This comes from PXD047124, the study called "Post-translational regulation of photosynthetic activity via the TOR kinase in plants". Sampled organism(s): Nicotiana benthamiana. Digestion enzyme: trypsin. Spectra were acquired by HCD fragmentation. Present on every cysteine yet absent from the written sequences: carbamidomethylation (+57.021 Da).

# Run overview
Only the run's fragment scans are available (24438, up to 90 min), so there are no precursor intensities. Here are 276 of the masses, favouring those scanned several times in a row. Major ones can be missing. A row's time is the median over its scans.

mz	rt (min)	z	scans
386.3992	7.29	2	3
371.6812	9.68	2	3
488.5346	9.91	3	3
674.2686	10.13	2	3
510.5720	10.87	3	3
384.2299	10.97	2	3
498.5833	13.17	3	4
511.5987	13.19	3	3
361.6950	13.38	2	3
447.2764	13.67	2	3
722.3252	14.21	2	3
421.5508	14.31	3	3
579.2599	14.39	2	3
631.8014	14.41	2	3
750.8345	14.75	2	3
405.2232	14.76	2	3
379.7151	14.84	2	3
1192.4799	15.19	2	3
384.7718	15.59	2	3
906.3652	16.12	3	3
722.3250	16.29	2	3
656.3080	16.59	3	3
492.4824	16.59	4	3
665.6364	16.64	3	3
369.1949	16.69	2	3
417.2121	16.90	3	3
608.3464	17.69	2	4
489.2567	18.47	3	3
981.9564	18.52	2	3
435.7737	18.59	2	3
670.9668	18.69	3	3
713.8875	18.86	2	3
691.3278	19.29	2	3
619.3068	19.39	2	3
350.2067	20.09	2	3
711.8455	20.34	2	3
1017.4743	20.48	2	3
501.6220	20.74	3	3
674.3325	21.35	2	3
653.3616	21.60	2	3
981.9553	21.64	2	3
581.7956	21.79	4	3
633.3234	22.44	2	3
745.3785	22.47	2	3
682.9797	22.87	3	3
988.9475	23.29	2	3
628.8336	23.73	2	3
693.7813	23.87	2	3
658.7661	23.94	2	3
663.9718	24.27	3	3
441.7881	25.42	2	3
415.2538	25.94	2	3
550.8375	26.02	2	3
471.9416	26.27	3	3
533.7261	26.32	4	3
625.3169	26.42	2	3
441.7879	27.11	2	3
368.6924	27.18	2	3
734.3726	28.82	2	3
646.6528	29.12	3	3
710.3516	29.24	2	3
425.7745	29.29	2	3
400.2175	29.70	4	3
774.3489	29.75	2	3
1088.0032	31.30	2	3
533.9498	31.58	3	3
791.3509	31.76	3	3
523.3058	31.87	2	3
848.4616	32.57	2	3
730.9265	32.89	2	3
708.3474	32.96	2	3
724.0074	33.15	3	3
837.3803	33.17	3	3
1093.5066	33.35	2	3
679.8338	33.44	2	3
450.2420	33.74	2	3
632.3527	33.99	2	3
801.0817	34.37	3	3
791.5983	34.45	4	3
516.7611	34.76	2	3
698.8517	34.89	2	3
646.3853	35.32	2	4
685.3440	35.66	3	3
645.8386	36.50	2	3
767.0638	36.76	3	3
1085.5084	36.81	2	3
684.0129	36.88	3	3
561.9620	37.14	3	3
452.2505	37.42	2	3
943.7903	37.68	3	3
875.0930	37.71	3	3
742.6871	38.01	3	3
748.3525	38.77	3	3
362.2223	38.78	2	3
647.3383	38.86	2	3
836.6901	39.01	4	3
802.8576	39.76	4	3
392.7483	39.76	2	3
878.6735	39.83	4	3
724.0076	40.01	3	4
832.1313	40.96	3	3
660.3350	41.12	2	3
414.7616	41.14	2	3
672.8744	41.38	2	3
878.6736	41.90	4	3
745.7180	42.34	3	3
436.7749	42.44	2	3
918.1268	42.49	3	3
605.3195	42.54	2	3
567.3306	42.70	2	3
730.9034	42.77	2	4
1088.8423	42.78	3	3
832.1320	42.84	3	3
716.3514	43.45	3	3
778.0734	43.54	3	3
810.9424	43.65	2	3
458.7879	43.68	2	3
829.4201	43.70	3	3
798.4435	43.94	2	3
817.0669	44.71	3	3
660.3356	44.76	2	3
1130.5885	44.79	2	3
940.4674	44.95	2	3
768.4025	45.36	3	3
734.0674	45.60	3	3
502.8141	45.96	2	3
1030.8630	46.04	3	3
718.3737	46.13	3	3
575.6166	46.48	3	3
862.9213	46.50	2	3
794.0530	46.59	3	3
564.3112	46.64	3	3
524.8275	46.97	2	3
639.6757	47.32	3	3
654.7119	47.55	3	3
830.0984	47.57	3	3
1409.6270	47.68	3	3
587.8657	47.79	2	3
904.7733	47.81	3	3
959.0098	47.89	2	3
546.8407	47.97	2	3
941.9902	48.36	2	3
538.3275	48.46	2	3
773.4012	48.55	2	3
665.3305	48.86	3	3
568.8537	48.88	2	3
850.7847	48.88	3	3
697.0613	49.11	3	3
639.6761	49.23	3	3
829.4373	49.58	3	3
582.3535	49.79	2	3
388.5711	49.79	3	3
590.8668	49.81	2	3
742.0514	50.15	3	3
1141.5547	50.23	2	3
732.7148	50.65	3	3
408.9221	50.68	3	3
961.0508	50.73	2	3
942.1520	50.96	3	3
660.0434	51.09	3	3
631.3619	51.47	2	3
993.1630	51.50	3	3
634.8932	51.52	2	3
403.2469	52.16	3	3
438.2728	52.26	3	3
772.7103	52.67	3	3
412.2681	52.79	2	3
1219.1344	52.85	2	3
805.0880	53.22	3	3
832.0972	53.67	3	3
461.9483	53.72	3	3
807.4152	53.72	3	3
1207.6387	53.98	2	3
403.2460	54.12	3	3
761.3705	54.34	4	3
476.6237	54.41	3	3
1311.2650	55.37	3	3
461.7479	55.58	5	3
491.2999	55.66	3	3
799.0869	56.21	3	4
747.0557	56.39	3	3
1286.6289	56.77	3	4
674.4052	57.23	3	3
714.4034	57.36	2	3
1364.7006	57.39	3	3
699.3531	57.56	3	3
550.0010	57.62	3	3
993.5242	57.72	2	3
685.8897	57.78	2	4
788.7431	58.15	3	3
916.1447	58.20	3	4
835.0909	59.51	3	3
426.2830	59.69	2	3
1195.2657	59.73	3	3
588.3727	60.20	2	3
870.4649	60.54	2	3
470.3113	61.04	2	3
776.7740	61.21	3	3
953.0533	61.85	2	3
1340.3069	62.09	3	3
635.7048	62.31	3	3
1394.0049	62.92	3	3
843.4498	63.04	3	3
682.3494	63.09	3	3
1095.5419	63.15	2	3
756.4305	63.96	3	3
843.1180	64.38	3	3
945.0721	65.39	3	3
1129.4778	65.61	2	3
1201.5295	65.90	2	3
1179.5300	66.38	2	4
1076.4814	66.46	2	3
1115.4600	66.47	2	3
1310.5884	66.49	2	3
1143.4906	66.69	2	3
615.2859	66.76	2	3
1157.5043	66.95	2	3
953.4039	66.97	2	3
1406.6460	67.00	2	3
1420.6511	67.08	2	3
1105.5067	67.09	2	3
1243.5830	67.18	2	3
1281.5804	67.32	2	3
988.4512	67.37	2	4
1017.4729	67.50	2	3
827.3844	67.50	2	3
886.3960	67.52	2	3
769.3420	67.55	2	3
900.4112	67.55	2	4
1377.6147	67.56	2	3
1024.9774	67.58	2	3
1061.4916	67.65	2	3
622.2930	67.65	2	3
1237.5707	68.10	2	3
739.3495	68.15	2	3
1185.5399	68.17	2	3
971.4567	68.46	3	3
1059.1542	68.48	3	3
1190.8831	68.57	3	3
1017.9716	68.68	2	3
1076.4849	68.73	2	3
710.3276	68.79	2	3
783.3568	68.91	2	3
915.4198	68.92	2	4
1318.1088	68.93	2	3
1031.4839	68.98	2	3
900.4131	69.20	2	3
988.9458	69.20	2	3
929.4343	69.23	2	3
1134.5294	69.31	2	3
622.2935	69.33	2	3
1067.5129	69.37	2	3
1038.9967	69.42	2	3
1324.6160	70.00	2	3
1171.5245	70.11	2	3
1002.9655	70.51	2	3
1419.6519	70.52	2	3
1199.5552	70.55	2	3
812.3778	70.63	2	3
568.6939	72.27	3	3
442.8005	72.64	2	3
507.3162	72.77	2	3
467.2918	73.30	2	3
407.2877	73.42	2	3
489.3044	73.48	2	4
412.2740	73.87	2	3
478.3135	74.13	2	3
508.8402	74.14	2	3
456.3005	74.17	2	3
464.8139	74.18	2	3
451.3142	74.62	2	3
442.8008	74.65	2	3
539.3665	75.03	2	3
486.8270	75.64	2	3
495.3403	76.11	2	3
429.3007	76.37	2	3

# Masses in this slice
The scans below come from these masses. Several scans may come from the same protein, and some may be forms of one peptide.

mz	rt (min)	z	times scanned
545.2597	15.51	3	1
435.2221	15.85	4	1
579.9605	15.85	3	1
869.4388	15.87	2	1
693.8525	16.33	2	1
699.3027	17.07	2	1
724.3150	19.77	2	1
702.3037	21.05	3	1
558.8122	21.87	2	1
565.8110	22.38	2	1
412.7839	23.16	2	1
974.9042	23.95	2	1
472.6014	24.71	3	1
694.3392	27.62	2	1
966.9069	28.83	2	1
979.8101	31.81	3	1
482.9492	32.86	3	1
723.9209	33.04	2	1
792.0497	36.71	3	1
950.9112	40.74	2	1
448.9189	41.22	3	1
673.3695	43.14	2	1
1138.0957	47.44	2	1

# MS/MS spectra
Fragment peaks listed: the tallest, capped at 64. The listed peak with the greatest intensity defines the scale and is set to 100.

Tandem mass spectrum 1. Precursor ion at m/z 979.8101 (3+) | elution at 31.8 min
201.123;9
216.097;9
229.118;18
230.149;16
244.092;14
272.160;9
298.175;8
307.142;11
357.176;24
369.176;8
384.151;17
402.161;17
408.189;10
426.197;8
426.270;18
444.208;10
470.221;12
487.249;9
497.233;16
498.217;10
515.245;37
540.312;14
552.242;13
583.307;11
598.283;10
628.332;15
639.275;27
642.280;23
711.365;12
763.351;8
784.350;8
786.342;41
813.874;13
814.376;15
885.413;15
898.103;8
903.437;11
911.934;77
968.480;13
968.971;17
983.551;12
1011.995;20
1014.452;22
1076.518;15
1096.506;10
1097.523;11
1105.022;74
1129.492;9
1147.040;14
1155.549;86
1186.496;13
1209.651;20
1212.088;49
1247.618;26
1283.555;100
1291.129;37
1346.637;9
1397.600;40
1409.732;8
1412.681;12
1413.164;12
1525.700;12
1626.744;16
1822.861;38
Labelled peaks: no ion series assigned
Likeliest peptide: no confident match

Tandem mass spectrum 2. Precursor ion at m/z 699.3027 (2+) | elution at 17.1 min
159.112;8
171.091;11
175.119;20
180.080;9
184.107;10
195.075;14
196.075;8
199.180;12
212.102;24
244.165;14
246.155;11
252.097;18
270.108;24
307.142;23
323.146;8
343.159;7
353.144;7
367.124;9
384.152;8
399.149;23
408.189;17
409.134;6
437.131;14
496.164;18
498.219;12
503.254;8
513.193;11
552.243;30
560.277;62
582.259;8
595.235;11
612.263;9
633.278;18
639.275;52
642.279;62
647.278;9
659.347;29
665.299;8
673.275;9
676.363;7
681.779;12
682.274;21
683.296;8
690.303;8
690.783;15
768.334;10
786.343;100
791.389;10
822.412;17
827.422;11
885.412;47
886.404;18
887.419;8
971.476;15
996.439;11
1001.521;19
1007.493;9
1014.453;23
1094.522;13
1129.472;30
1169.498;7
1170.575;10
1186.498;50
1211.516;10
Labelled peaks:
y(2) +CK 307.142
y(3) +T 408.189
y(5) +GS 552.243
y(6) +S 639.275
y(7) +F 786.343
y(8) +V 885.412
y(9) +E 1014.453
y(10) +D 1129.472
y(11) +G 1186.498
y(12)^2 +P 642.279
b(2) +NP 212.102
b(4) +GD 384.152
b(5) +E 513.193
b(6) +V 612.263
y(7)-H2O 768.334
y(9)-H2O 996.439
y(12)-H2O^2 633.278
b(2)-NH3 195.075
b(3)-NH3 252.097
b(4)-NH3 367.124
b(5)-NH3 496.164
b(6)-NH3 595.235
a(2) 184.107
precursor-NH3^2 690.783
int. PGD 270.108
int. PGDE 399.149
int. PGDEV 498.219
Likeliest peptide: NPGDEVFSGSTCK
Estimated confidence: firm, 99%

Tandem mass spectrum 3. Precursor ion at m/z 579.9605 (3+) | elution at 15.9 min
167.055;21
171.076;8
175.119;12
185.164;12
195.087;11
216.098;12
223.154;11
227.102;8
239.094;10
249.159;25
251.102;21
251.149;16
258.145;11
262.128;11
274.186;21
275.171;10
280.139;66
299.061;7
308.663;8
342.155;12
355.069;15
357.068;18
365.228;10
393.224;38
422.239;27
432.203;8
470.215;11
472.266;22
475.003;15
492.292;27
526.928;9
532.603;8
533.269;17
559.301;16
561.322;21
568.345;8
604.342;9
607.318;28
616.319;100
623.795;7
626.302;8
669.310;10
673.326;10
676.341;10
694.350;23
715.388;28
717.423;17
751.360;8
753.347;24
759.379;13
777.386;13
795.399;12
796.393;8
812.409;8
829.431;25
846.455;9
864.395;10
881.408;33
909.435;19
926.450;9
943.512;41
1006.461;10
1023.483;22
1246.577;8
Labelled peaks:
y(2) +QK 275.171
y(3) +F 422.239
y(4) +H 559.301
y(5) +G 616.319
y(5)^2 308.663
y(6) +V 715.388
y(7) +N 829.431
y(11) 1246.577
y(11)^2 623.795
y(12)^2 +V 673.326
y(14)^3 +HL 532.603
b(3) +AAH 280.139
b(4) +L 393.224
b(5) +V 492.292
b(6) +D 607.318
b(7) +S 694.350
b(8) +T 795.399
b(9) +N 909.435
b(10) +N 1023.483
y(2)-NH3 258.145
y(7)-NH3 812.409
y(8)-NH3 926.450
b(3)-H2O 262.128
b(7)-H2O 676.341
b(8)-H2O 777.386
b(10)-NH3 1006.461
a(4) 365.228
int. GH 195.087
int. TN 216.098
int. HL-CO 223.154
int. HL 251.149
int. GHF 342.155
int. GHFQ 470.215
Likeliest peptide: AAHLVDSTNNVGHFQK
Estimated confidence: firm, 99%

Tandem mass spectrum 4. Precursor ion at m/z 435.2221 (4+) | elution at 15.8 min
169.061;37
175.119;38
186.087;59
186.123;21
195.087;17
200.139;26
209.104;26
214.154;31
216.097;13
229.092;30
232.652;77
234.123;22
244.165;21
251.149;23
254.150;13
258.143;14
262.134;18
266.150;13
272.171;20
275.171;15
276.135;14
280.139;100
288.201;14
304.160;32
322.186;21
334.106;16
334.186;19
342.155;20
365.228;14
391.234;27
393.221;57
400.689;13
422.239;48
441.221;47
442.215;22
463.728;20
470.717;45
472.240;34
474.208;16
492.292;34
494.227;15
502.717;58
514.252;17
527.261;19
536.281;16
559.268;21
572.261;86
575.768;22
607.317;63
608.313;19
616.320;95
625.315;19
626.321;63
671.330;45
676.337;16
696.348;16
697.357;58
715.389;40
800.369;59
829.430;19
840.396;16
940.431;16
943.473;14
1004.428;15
Same neutral mass as scan 3, in a different charge state and at about the same time. The peaks in common include scan 3's b(4), b(5), b(6), y(2), y(3), y(5), y(6) and y(7).
Labelled peaks:
y(2) +QK 275.171
y(3) +F 422.239
y(5) +GH 616.320
y(6) +V 715.389
y(7) +N 829.430
y(8) +N 943.473
y(8)^2 472.240
b(3) +AAH 280.139
b(4) +L 393.221
b(5) +V 492.292
b(6) +D 607.317
b(6)^2 304.160
y(2)-NH3 258.143
y(8)-NH3^2 463.728
y(9)-NH3^2 514.252
b(7)-H2O 676.337
a(4) 365.228
int. AHL 322.186
int. GHF 342.155
int. VGHF 441.221
Likeliest peptide: AAHLVDSTNNVGHFQK
Estimated confidence: firm, 99%

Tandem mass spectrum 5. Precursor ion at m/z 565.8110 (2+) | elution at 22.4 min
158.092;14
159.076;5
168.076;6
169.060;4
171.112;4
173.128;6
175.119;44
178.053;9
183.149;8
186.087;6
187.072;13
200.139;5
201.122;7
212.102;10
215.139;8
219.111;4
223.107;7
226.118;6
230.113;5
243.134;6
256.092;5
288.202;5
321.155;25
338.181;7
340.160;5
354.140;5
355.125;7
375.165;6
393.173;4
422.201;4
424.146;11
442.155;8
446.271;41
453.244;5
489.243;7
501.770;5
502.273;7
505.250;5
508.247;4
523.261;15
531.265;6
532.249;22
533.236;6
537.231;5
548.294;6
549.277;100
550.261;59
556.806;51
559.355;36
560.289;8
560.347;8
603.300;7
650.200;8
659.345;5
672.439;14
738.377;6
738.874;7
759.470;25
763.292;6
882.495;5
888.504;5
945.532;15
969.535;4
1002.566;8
Labelled peaks:
y(1) +R 175.119
y(2) +I 288.202
y(4) +GT 446.271
y(5) +I 559.355
y(6) +L 672.439
y(7) +S 759.470
y(9) +GE 945.532
b(2) +QG 186.087
b(2)-H2O 168.076
b(2)-NH3 169.060
b(4)-H2O 354.140
b(4)-NH3 355.125
b(5)-NH3 442.155
a(2) 158.092
precursor-H2O^2 556.806
Likeliest peptide: QGGESLIGTIR
Estimated confidence: firm, 99%

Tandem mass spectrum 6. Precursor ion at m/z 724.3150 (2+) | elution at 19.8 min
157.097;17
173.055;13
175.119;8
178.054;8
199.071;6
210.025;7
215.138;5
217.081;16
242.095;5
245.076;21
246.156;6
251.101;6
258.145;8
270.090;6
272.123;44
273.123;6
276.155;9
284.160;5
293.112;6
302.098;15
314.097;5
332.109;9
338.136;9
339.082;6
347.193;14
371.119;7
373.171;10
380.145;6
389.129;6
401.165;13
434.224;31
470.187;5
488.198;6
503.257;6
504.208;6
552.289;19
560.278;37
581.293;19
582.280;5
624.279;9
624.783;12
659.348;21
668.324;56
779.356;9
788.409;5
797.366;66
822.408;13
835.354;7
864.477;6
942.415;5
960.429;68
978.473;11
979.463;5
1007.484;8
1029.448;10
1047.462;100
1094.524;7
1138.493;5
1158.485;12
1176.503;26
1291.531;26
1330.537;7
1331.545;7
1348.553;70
Labelled peaks:
y(2) +EK 276.155
y(3) +A 347.193
y(4) +S 434.224
y(5) +F 581.293
y(6) +S 668.324
y(7) +E 797.366
y(8) +Y 960.429
y(9) +S 1047.462
y(10) +E 1176.503
y(11) +D 1291.531
y(12) +G 1348.553
b(2) +VG 157.097
b(3) +D 272.123
b(4) +E 401.165
b(5) +S 488.198
y(2)-H2O 258.145
y(7)-H2O 779.356
y(8)-H2O 942.415
y(9)-H2O 1029.448
y(10)-H2O 1158.485
y(12)-H2O 1330.537
b(5)-H2O 470.187
a(4) 373.171
int. GD 173.055
int. ES-H2O 199.071
int. ES 217.081
int. DE 245.076
int. SY 251.101
int. YE 293.112
int. GDE 302.098
int. DES-H2O 314.097
int. DES 332.109
int. ESY 380.145
int. GDES 389.129
y(12)-H2O isotope 1331.545
Likeliest peptide: VGDESYESFSAEK
Estimated confidence: firm, 99%

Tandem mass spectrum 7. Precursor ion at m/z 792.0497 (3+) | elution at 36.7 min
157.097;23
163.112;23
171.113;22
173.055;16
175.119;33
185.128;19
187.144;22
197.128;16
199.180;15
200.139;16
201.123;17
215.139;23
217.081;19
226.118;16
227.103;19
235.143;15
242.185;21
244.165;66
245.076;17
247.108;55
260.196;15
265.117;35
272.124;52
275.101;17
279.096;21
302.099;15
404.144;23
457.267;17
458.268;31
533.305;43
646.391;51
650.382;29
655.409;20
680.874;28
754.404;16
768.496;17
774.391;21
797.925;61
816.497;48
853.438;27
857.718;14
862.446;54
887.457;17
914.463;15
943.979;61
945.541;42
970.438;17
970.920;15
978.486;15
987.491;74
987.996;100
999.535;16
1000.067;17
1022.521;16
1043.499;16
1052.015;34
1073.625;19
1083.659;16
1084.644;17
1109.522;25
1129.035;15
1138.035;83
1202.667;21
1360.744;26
Against scan 6, the neutral mass is about 926.51 Da heavier. Shared peaks include scan 6's b(2) and b(3). Moved by the same mass: that scan's y(2) to 1202.667 (y(11) here), y(4) to 1360.744 (y(13) here).
Labelled peaks:
y(1) +R 175.119
y(5) 533.305
y(6) +L 646.391
y(8) +GI 816.497
y(9) +E 945.541
y(10) +K 1073.625
y(11) +E 1202.667
y(13) +SA 1360.744
y(13)^2 680.874
y(14)^2 +F 754.404
y(15)^2 +S 797.925
y(16)^2 +E 862.446
y(17)^2 +Y 943.979
y(18)^2 +S 987.491
y(19)^2 +E 1052.015
y(20)^2 +D 1109.522
y(21)^2 +G 1138.035
b(2) +VG 157.097
b(3) +D 272.124
y(16)-H2O^2 853.438
y(18)-H2O^2 978.486
y(19)-NH3^2 1043.499
y(21)-H2O^2 1129.035
int. GI 171.113
int. GD 173.055
int. LA 185.128
int. LS 201.123
int. ES 217.081
int. DE 245.076
int. GDE 302.099
y(18)^2 isotope 987.996
Likeliest peptide: VGDESYESFSAEKEGILSSLAR
Estimated confidence: firm, 99%

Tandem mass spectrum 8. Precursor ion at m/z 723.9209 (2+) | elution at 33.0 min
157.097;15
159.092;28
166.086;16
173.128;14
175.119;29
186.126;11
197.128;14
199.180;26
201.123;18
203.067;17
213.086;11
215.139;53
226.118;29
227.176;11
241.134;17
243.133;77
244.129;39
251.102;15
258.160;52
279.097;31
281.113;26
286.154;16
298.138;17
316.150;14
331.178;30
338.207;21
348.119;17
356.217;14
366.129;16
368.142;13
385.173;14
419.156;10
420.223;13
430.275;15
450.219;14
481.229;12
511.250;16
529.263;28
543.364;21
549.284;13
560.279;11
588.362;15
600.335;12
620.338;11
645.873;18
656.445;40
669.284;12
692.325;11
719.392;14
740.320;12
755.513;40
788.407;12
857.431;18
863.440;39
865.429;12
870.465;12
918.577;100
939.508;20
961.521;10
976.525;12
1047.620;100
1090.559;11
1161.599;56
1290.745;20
Labelled peaks:
y(1) +R 175.119
y(4) +LAA 430.275
y(5) +L 543.364
y(6) +L 656.445
y(7) +V 755.513
y(8) +Y 918.577
y(9) +E 1047.620
y(10)^2 +K 588.362
y(11) +D 1290.745
y(11)^2 645.873
b(2) +GV 157.097
b(5) +DKE 529.263
b(6) +Y 692.325
b(5)-H2O 511.250
a(3) 244.129
Likeliest peptide: GVDKEYVLLLAAR
Estimated confidence: firm, 99%

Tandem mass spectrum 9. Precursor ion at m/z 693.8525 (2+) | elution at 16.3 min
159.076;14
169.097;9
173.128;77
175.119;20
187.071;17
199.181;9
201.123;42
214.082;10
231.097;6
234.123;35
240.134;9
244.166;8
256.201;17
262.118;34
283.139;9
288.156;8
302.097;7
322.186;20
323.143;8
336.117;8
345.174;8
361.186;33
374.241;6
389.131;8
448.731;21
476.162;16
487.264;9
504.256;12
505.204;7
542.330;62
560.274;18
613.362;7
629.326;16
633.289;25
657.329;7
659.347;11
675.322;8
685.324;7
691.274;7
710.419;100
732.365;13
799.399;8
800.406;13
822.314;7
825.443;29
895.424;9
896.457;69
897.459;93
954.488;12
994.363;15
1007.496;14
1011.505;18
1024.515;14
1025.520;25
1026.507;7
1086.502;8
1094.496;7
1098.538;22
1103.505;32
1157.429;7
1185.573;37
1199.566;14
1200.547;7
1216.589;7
Labelled peaks:
y(3) +NIK 374.241
y(5) +PA 542.330
y(6) +A 613.362
y(7) +P 710.419
y(8) +D 825.443
y(9) +E 954.488
y(10) +G 1011.505
y(11) +S 1098.538
y(12) +S 1185.573
b(2) +SL 201.123
b(3) +S 288.156
a(2) 173.128
int. APA 240.134
int. PAN 283.139
int. GED 302.097
int. LSSG 345.174
int. SGED 389.131
Likeliest peptide: SLSSGEDPAPANIK via the M+1 peak
Estimated confidence: firm, 99%

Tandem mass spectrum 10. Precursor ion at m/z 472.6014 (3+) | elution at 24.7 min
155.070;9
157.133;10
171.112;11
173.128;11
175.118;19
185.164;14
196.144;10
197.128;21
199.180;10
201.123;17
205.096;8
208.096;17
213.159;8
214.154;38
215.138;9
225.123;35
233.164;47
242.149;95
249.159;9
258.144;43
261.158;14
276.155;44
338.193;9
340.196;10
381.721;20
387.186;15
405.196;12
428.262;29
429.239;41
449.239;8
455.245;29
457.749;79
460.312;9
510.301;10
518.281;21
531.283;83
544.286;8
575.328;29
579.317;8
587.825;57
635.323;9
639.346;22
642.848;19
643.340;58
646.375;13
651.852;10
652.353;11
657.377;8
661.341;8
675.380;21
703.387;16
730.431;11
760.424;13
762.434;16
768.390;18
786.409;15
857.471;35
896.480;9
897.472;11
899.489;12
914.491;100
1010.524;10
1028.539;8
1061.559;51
Labelled peaks:
y(2) +EK 276.155
y(3) +E 405.196
y(4) +L 518.281
y(5) +K 646.375
y(6) +N 760.424
y(7) +P 857.471
y(7)^2 429.239
y(8) +G 914.491
y(8)^2 457.749
y(9) +F 1061.559
y(9)^2 531.283
y(10)^2 +I 587.825
y(11)^2 +Q 651.852
b(2) +LQ 242.149
y(2)-H2O 258.144
y(3)-H2O 387.186
y(8)-H2O 896.480
y(8)-NH3 897.472
y(8)-NH3^2 449.239
y(10)-NH3^2 579.317
y(11)-H2O^2 642.848
y(11)-NH3^2 643.340
b(2)-NH3 225.123
b(6)-NH3 639.346
a(2) 214.154
int. FG 205.096
int. IF-CO 233.164
int. IF 261.158
int. PNK 340.196
y(11)^2 isotope 652.353
Likeliest peptide: LQIFGPNKLEEK
Estimated confidence: tentative, 50%
Lower-ranked matches: IQIFGPNKLEEK [tentative, 50%]
The I/L forms fit the peaks equally well.

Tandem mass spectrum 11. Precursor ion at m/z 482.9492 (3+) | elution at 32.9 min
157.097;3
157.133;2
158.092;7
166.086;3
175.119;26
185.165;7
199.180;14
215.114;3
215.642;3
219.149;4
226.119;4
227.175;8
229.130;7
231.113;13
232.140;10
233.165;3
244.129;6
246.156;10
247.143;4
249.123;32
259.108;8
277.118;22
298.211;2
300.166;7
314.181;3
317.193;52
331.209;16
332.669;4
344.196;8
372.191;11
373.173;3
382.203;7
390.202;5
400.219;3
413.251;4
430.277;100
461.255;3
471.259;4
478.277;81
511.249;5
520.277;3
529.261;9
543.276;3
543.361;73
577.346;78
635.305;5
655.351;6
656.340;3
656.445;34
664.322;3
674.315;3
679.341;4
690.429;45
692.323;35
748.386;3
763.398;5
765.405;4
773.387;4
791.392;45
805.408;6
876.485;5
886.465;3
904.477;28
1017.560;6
The same neutral mass as scan 8, in a different charge state and at about the same time. Recurring here: that scan's b(2), b(5), b(6), y(1), y(4), y(5) and y(6).
Labelled peaks:
y(1) +R 175.119
y(2) +A 246.156
y(3) +A 317.193
y(4) +L 430.277
y(4)^2 215.642
y(5) +L 543.361
y(6) +L 656.445
b(2) +GV 157.097
b(4) +DK 400.219
b(5) +E 529.261
b(6) +Y 692.323
b(7) +V 791.392
b(8) +L 904.477
b(9) +L 1017.560
y(1)-NH3 158.092
y(2)-NH3 229.130
y(3)-NH3 300.166
y(4)-NH3 413.251
b(5)-H2O 511.249
b(6)-H2O 674.315
b(7)-H2O 773.387
b(8)-H2O 886.465
a(3) 244.129
a(7) 763.398
a(8) 876.485
int. LL-CO 199.180
int. LL 227.175
int. LLA 298.211
int. DKE 373.173
int. KEYV 520.277
Likeliest peptide: GVDKEYVLLLAAR
Estimated confidence: firm, 99%
Another precursor seems to contribute: EFIVFVGR/2 at m/z 483.77, with y(2) 232.140, b(2) 277.118, y(3) 331.209, b(3) 390.202, y(4) 478.277, y(5) 577.346, y(6) 690.429

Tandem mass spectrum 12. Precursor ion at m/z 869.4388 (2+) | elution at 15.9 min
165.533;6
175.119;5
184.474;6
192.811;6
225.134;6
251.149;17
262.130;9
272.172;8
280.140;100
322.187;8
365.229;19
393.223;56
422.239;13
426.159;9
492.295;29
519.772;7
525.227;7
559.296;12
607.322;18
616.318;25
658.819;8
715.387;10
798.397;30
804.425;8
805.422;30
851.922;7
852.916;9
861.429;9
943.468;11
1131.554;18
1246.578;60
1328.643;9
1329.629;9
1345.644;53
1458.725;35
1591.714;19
Same neutral mass as scan 3, in a different charge state and at about the same time. Recurring here: that scan's b(4), b(5), b(6), y(3), y(4), y(5), y(6) and y(11).
Labelled peaks:
y(3) +FQK 422.239
y(4) +H 559.296
y(5) +G 616.318
y(6) +V 715.387
y(8) +NN 943.468
y(10) +ST 1131.554
y(11) +D 1246.578
y(12) +V 1345.644
y(13) +L 1458.725
y(14)^2 +H 798.397
b(3) +AAH 280.140
b(4) +L 393.223
b(5) +V 492.295
b(6) +D 607.322
b(13)^2 658.819
b(3)-H2O 262.130
a(4) 365.229
int. HL 251.149
int. AHL 322.187
Likeliest peptide: AAHLVDSTNNVGHFQK
Estimated confidence: firm, 99%

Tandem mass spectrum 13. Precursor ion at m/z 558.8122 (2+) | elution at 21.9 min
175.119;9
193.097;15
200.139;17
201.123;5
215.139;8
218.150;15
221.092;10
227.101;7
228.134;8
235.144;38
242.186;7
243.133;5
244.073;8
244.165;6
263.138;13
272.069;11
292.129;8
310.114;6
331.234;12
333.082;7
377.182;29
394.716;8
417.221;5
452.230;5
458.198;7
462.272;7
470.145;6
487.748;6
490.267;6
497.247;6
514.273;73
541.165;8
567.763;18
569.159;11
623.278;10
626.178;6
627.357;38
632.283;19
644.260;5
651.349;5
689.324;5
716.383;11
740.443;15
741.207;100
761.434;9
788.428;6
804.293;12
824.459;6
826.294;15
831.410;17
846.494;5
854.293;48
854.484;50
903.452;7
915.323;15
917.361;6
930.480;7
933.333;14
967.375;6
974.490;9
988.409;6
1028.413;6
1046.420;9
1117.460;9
Labelled peaks:
y(1) +R 175.119
y(4) +ANG 417.221
y(5) +P 514.273
y(6) +L 627.357
y(7) +I 740.443
y(8) +N 854.484
b(2) +YV 263.138
b(3) +N 377.182
b(4) +I 490.267
y(5)-NH3 497.247
a(2) 235.144
a(4) 462.272
Likeliest peptide: YVNILPANGR
Estimated confidence: firm, 99%

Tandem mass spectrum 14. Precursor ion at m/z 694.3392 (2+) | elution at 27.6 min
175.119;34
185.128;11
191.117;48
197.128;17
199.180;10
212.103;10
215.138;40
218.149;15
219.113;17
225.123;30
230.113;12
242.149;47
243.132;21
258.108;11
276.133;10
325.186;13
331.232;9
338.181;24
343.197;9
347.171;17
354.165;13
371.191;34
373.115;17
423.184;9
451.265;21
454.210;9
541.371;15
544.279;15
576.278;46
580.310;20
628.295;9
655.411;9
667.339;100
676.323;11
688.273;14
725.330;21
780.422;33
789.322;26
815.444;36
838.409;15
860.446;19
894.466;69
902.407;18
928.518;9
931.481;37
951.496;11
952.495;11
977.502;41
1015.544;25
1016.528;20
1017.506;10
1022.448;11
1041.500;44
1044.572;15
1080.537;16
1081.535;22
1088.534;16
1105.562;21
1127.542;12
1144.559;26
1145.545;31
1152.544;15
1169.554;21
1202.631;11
Labelled peaks:
y(1) +R 175.119
y(2) +Y 338.181
y(3) +I 451.265
y(4) +E 580.310
y(5) +S 667.339
y(6) +L 780.422
y(7) +N 894.466
y(8) +M(+15.99) 1041.500
y(9) +Q 1169.554
b(2) +AF 219.113
b(3) +Q 347.171
y(8)-CH4SO 977.502
y(9)-CH4SO 1105.562
y(9)-H2O^2 576.278
a(2) 191.117
Likeliest peptide: AFQM(+15.99)NLSEIYR
Estimated confidence: firm, 99%
Another precursor seems to contribute: ELESICNPIIAK/2 at m/z 693.87, with y(2) 218.149, b(2) 243.132, y(3) 331.232, y(5) 541.371, y(6) 655.411, y(7) 815.444

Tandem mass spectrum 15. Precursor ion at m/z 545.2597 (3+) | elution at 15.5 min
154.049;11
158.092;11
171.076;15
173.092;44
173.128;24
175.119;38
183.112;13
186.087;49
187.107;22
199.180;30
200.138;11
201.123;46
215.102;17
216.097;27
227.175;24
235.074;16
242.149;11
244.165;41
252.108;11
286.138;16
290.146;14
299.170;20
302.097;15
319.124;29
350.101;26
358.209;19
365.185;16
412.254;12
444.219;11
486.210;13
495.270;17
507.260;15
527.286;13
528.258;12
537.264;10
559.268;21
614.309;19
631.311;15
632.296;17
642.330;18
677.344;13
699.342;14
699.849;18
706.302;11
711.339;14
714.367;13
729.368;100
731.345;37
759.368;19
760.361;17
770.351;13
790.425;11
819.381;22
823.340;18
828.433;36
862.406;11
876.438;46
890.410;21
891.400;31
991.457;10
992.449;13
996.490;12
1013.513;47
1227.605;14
Labelled peaks:
y(2) +PK 244.165
y(3) +N 358.209
y(4) +H 495.270
y(5) +F 642.330
y(6) +S 729.368
y(6)^2 365.185
y(7) +V 828.433
y(9) +GQ 1013.513
y(9)^2 507.260
y(11) +DV 1227.605
y(11)^2 614.309
y(13)^2 +SM(+15.99) 731.345
b(2) +TA 173.092
b(10) 992.449
y(9)-NH3 996.490
y(13)-CH4SO^2 699.342
int. SM(+15.99)D 350.101
int. SFHN 486.210
y(13)-CH4SO^2 isotope 699.849
Likeliest peptide: TASM(+15.99)DVGQVSFHNPK
Estimated confidence: firm, 99%

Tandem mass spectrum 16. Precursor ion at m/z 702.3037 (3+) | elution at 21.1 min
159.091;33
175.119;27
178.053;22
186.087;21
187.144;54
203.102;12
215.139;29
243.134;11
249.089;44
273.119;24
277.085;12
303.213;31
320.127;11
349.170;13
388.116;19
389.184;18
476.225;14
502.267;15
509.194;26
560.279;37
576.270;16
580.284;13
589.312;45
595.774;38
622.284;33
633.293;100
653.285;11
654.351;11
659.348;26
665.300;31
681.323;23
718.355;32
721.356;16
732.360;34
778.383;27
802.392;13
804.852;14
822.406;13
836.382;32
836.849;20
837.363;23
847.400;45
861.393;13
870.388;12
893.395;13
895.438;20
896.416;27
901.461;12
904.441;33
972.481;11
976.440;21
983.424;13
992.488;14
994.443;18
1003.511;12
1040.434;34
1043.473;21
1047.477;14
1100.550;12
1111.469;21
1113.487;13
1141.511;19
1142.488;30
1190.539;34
Labelled peaks:
y(3) +SDK 349.170
y(4) +C 509.194
y(5) +L 622.284
y(6) +V 721.356
y(7) +D 836.382
y(8) +M(+15.99) 983.424
y(9) +G 1040.434
y(10) +A 1111.469
b(8) 994.443
b(8)-H2O 976.440
b(9)-H2O 1047.477
Likeliest peptide: RMTAIEEM(+31.99)AGM(+15.99)DVLCSDK
Estimated confidence: tentative, 55%
Lower-ranked matches: RM(+31.99)TAIEEMAGM(+15.99)DVLCSDK [speculative, 30%]; something else [speculative, 15%]
The site of the modification is ambiguous.

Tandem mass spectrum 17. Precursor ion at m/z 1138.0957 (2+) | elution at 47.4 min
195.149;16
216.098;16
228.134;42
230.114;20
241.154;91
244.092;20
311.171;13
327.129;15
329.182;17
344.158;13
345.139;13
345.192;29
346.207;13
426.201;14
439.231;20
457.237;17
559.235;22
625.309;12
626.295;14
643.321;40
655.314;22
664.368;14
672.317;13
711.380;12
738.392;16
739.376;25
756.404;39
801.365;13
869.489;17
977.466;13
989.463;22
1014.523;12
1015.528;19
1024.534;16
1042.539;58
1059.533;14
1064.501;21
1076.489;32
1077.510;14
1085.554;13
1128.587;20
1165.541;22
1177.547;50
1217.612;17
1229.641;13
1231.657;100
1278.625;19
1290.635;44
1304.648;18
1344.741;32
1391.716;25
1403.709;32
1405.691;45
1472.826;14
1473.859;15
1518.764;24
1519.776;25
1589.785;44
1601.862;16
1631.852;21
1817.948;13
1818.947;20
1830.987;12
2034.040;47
Labelled peaks:
y(5) 664.368
y(10) 1231.657
y(11) +I 1344.741
y(12) +K 1472.826
y(13) +E 1601.862
b(2) +NE 244.092
b(3) +T 345.139
b(5) +VD 559.235
b(6) +L 672.317
b(7) +E 801.365
b(9) +KI 1042.539
b(3)-H2O 327.129
b(4)-H2O 426.201
b(9)-H2O 1024.534
a(2) 216.098
precursor-NH3^2 1128.587
Likeliest peptide: NETVDLEKIPIEEVFEQLK via the M+2 peak
Estimated confidence: good, 90%

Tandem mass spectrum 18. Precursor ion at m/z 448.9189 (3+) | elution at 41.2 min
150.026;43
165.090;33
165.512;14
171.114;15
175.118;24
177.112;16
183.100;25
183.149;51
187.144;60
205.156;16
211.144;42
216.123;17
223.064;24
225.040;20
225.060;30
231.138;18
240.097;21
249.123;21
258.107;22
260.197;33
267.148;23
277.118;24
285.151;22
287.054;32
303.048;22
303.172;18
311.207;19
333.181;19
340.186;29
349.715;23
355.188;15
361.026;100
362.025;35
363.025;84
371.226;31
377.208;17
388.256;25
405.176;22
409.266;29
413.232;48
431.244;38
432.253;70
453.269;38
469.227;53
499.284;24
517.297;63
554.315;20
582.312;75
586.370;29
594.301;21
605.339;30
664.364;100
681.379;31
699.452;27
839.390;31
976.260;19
Labelled peaks:
y(2) +LK 260.197
y(3) +Q 388.256
y(4) +E 517.297
y(5) +F 664.364
b(2) +IP 211.144
b(4) +IE 453.269
b(5) +E 582.312
b(6) +V 681.379
y(3)-NH3 371.226
y(4)-H2O 499.284
a(2) 183.149
a(5) 554.315
int. PIE 340.186
int. FEQ 405.176
int. PIEE 469.227
Likeliest peptide: IPIEEVFEQLK
Estimated confidence: firm, 99%

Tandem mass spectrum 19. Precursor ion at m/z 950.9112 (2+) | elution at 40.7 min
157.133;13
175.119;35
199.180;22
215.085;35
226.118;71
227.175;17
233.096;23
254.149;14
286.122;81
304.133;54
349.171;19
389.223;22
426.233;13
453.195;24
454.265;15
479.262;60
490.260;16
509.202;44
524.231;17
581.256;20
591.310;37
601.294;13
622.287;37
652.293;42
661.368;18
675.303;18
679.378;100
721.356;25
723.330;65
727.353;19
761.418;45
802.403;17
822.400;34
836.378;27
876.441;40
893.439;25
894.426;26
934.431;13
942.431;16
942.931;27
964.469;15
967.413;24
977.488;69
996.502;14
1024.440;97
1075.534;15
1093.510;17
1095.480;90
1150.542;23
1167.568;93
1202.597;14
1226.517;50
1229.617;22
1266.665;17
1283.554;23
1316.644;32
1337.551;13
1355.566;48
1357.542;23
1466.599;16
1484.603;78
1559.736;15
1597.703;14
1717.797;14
Labelled peaks:
y(3) +SDK 349.171
y(4) +C 509.202
y(5) +L 622.287
y(6) +V 721.356
y(7) +D 836.378
y(8) +M 967.413
y(9) +G 1024.440
y(10) +A 1095.480
y(11) +M 1226.517
y(12) +E 1355.566
y(13) +E 1484.603
y(14) +I 1597.703
b(2) +MT 233.096
b(3) +A 304.133
b(6) +IEE 675.303
y(12)-H2O 1337.551
y(13)-H2O 1466.599
b(2)-H2O 215.085
b(3)-H2O 286.122
Likeliest peptide: MTAIEEMAGMDVLCSDK
Estimated confidence: firm, 99%

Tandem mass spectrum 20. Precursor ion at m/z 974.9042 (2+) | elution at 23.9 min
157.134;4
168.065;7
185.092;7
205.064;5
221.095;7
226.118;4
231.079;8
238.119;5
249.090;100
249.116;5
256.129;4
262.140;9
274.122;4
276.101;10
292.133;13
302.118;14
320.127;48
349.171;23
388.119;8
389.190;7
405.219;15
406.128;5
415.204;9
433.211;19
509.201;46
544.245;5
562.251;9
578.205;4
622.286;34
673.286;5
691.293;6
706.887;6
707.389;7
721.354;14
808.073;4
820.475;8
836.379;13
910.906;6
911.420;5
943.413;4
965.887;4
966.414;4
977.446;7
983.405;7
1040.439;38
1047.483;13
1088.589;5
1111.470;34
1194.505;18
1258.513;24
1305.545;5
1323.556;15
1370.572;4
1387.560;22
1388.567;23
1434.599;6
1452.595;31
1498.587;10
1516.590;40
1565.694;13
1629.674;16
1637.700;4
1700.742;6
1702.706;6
Compared with scan 19, this peptide measures about 47.99 Da heavier. The peaks in common include scan 19's y(3), y(4), y(5), y(6) and y(7).
Labelled peaks:
y(2) +DK 262.140
y(3) +S 349.171
y(4) +C 509.201
y(5) +L 622.286
y(6) +V 721.354
y(7) +D 836.379
y(11) 1258.513
y(12) +E 1387.560
y(13) +E 1516.590
y(14) +I 1629.674
b(2) +M(+15.99)T 249.090
b(3) +A 320.127
b(4) +I 433.211
b(5) +E 562.251
b(6) +E 691.293
y(13)-H2O 1498.587
b(2)-CH4SO 185.092
b(2)-H2O 231.079
b(3)-CH4SO 256.129
b(3)-H2O 302.118
b(4)-H2O 415.204
b(5)-H2O 544.245
b(6)-H2O 673.286
a(2) 221.095
a(3) 292.133
a(4) 405.219
precursor-H2O^2 965.887
int. LC 274.122
y(12) isotope 1388.567
Likeliest peptide: M(+15.99)TAIEEM(+31.99)AGMDVLCSDK
Estimated confidence: tentative, 55%
Lower-ranked matches: M(+15.99)TAIEEMAGM(+31.99)DVLCSDK [speculative, 30%]
The site of the modification is ambiguous.

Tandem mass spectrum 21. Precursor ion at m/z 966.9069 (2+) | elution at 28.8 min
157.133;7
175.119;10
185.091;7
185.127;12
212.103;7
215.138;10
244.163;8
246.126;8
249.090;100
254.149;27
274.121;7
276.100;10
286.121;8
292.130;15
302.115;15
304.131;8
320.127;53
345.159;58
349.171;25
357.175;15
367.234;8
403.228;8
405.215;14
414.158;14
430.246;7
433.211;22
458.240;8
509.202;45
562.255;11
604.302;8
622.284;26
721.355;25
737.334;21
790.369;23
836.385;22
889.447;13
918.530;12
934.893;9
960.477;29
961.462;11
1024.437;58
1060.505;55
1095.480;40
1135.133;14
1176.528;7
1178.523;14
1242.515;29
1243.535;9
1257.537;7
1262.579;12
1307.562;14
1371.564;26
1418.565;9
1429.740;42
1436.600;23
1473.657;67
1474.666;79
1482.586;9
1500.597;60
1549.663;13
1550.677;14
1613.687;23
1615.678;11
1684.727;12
Against scan 19, this peptide measures about 31.99 Da heavier. Recurring here: that scan's y(3), y(4), y(5), y(6), y(7), y(9) and y(10).
Labelled peaks:
y(3) +SDK 349.171
y(4) +C 509.202
y(5) +L 622.284
y(6) +V 721.355
y(7) +D 836.385
y(9) +GM 1024.437
y(10) +A 1095.480
y(11) +M(+15.99) 1242.515
y(12) +E 1371.564
y(13) +E 1500.597
y(14) +I 1613.687
y(15) +A 1684.727
b(2) +M(+15.99)T 249.090
b(3) +A 320.127
b(4) +I 433.211
b(5) +E 562.255
y(11)-CH4SO 1178.523
y(12)-CH4SO 1307.562
y(13)-CH4SO 1436.600
y(13)-H2O 1482.586
b(2)-CH4SO 185.091
b(3)-H2O 302.115
a(3) 292.130
a(4) 405.215
int. AI-CO 157.133
int. AI 185.127
int. LC-CO 246.126
int. LC 274.121
int. M(+15.99)AG 276.100
Likeliest peptide: M(+15.99)TAIEEM(+15.99)AGMDVLCSDK
Estimated confidence: firm, 99%

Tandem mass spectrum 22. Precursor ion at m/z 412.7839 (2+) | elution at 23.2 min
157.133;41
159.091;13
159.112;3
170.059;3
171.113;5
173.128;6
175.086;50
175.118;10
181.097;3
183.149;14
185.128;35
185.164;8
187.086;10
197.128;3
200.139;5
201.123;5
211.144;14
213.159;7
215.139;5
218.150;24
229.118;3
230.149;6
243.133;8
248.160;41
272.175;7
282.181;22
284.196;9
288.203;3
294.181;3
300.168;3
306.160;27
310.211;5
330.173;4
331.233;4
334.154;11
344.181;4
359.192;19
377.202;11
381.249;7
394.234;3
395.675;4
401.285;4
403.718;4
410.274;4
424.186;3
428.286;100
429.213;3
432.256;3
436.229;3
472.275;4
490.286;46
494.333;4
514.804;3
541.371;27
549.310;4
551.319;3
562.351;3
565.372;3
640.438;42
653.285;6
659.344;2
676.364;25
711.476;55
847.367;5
Labelled peaks:
y(2) +AK 218.150
y(3) +I 331.233
y(4) +P 428.286
y(5) +L 541.371
y(6) +V 640.438
y(7) +A 711.476
b(2) +IA 185.128
b(3) +V 284.196
b(5) +LP 494.333
y(2)-H2O 200.139
y(2)-NH3 201.123
y(4)-H2O 410.274
a(2) 157.133
int. AV 171.113
int. LP-CO 183.149
int. VL-CO 185.164
int. LP 211.144
int. VL 213.159
int. PIA 282.181
int. VLP 310.211
int. AVLP 381.249
Likeliest peptide: IAVLPIAK
Estimated confidence: firm, 99%

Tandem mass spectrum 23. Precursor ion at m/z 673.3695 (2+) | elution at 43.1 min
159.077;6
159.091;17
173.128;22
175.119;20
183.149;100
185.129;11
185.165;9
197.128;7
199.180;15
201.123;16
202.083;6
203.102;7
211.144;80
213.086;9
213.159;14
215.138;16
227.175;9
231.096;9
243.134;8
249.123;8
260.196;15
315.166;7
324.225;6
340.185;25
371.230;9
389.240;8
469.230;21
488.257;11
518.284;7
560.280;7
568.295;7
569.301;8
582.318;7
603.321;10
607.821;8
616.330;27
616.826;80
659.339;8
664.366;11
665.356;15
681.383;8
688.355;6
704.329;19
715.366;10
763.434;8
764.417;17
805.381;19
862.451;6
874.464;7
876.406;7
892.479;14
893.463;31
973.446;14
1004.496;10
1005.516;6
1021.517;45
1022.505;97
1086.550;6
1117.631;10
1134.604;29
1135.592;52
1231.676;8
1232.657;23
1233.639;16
Relative to scan 18, this peptide measures about 0.99 Da heavier. Recurring here: that scan's b(2), b(5), b(6) and y(2). Shifted by that mass: that scan's y(3) to 389.240, y(4) to 518.284, y(5) to 665.356.
Labelled peaks:
y(2) +LK 260.196
y(3) +Q(+0.98) 389.240
y(4) +E 518.284
y(5) +F 665.356
y(6) +V 764.417
y(7) +E 893.463
y(8) +E 1022.505
y(9) +I 1135.592
y(9)^2 568.295
y(10) +P 1232.657
y(10)^2 616.826
b(2) +IP 211.144
b(3) +I 324.225
b(5) +EE 582.318
b(6) +V 681.383
b(9) +FEQ(+0.98) 1086.550
y(3)-H2O 371.230
y(8)-H2O 1004.496
y(10)-H2O^2 607.821
a(2) 183.149
precursor-H2O^2 664.366
int. IE-CO 215.138
int. IE 243.134
int. PIE 340.185
int. PIEE 469.230
int. PIEEVF 715.366
Likeliest peptide: IPIEEVFEQ(+0.98)LK
Estimated confidence: firm, 99%

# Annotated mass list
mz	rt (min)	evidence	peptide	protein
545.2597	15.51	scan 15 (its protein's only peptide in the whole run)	TASM(+15.99)DVGQVSFHNPK	Coiled-coil domain-containing protein 25 (A0A1U7WVN4) (rests on one peptide)
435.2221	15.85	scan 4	AAHLVDSTNNVGHFQK	Plasma membrane ATPase (A0A1U7YHG3)
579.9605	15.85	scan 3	AAHLVDSTNNVGHFQK	Plasma membrane ATPase (A0A1U7YHG3)
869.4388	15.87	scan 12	AAHLVDSTNNVGHFQK	Plasma membrane ATPase (A0A1U7YHG3)
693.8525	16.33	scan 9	SLSSGEDPAPANIK via the M+1 peak	Ras-related protein RABA2a-like (A0A1U7VPB0)
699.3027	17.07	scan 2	NPGDEVFSGSTCK	Plasma membrane ATPase (A0A1U7YHG3)
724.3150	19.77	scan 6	VGDESYESFSAEK	a variant or close relative of alanine transaminase (A0A1U7XAD2)
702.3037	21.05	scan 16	RMTAIEEM(+31.99)AGM(+15.99)DVLCSDK (site uncertain)	Plasma membrane ATPase (A0A1U7YHG3)
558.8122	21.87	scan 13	YVNILPANGR	Uncharacterized protein LOC104210128 (A0A1U7V689)
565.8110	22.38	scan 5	QGGESLIGTIR	Uncharacterized protein LOC104210128 (A0A1U7V689)
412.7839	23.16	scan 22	IAVLPIAK	Uncharacterized protein LOC104210128 (A0A1U7V689)
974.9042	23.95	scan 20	M(+15.99)TAIEEM(+31.99)AGMDVLCSDK (site uncertain)	Plasma membrane ATPase (A0A1U7YHG3)
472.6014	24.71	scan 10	LQIFGPNKLEEK (I or L uncertain)	Plasma membrane ATPase (A0A1U7YHG3)
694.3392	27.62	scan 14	AFQM(+15.99)NLSEIYR	Ras-related protein RABA2a-like (A0A1U7VPB0)
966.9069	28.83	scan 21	M(+15.99)TAIEEM(+15.99)AGMDVLCSDK	Plasma membrane ATPase (A0A1U7YHG3)
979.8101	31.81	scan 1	no label	-
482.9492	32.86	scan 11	GVDKEYVLLLAAR	Plasma membrane ATPase (A0A1U7YHG3)
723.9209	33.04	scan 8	GVDKEYVLLLAAR	Plasma membrane ATPase (A0A1U7YHG3)
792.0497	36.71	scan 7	VGDESYESFSAEKEGILSSLAR	a variant or close relative of alanine transaminase (A0A1U7XAD2)
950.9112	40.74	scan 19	MTAIEEMAGMDVLCSDK	Plasma membrane ATPase (A0A1U7YHG3)
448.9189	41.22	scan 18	IPIEEVFEQLK	Plasma membrane ATPase (A0A1U7YHG3)
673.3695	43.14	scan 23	IPIEEVFEQ(+0.98)LK	Plasma membrane ATPase (A0A1U7YHG3)
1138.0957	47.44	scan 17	NETVDLEKIPIEEVFEQLK via the M+2 peak	Plasma membrane ATPase (A0A1U7YHG3)

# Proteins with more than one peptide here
- Scans 2, 3, 4, 8, 10, 11, 12, 16, 17, 18, 19, 20, 21 and 23: 8 peptides of Plasma membrane ATPase (LOC104244523, A0A1U7YHG3, Nicotiana sylvestris). These scans cover residues 12-30, 45-56, 194-206, 226-241, 316-333 and 355-367 of its 952 residues.
- Scans 5, 13 and 22: 3 peptides of Uncharacterized protein LOC104210128 (LOC104210128, A0A1U7V689, Nicotiana sylvestris). These scans cover residues 6-24 and 39-48 of its 406 residues.
- Scans 6 and 7: 2 peptides of alanine transaminase (LOC104232014, A0A1U7XAD2, Nicotiana sylvestris) or of its close relatives.
- Scans 9 and 14: 2 peptides of Ras-related protein RABA2a-like (LOC104215946, A0A1U7VPB0, Nicotiana sylvestris). These scans cover residues 165-175 and 181-194 of its 215 residues.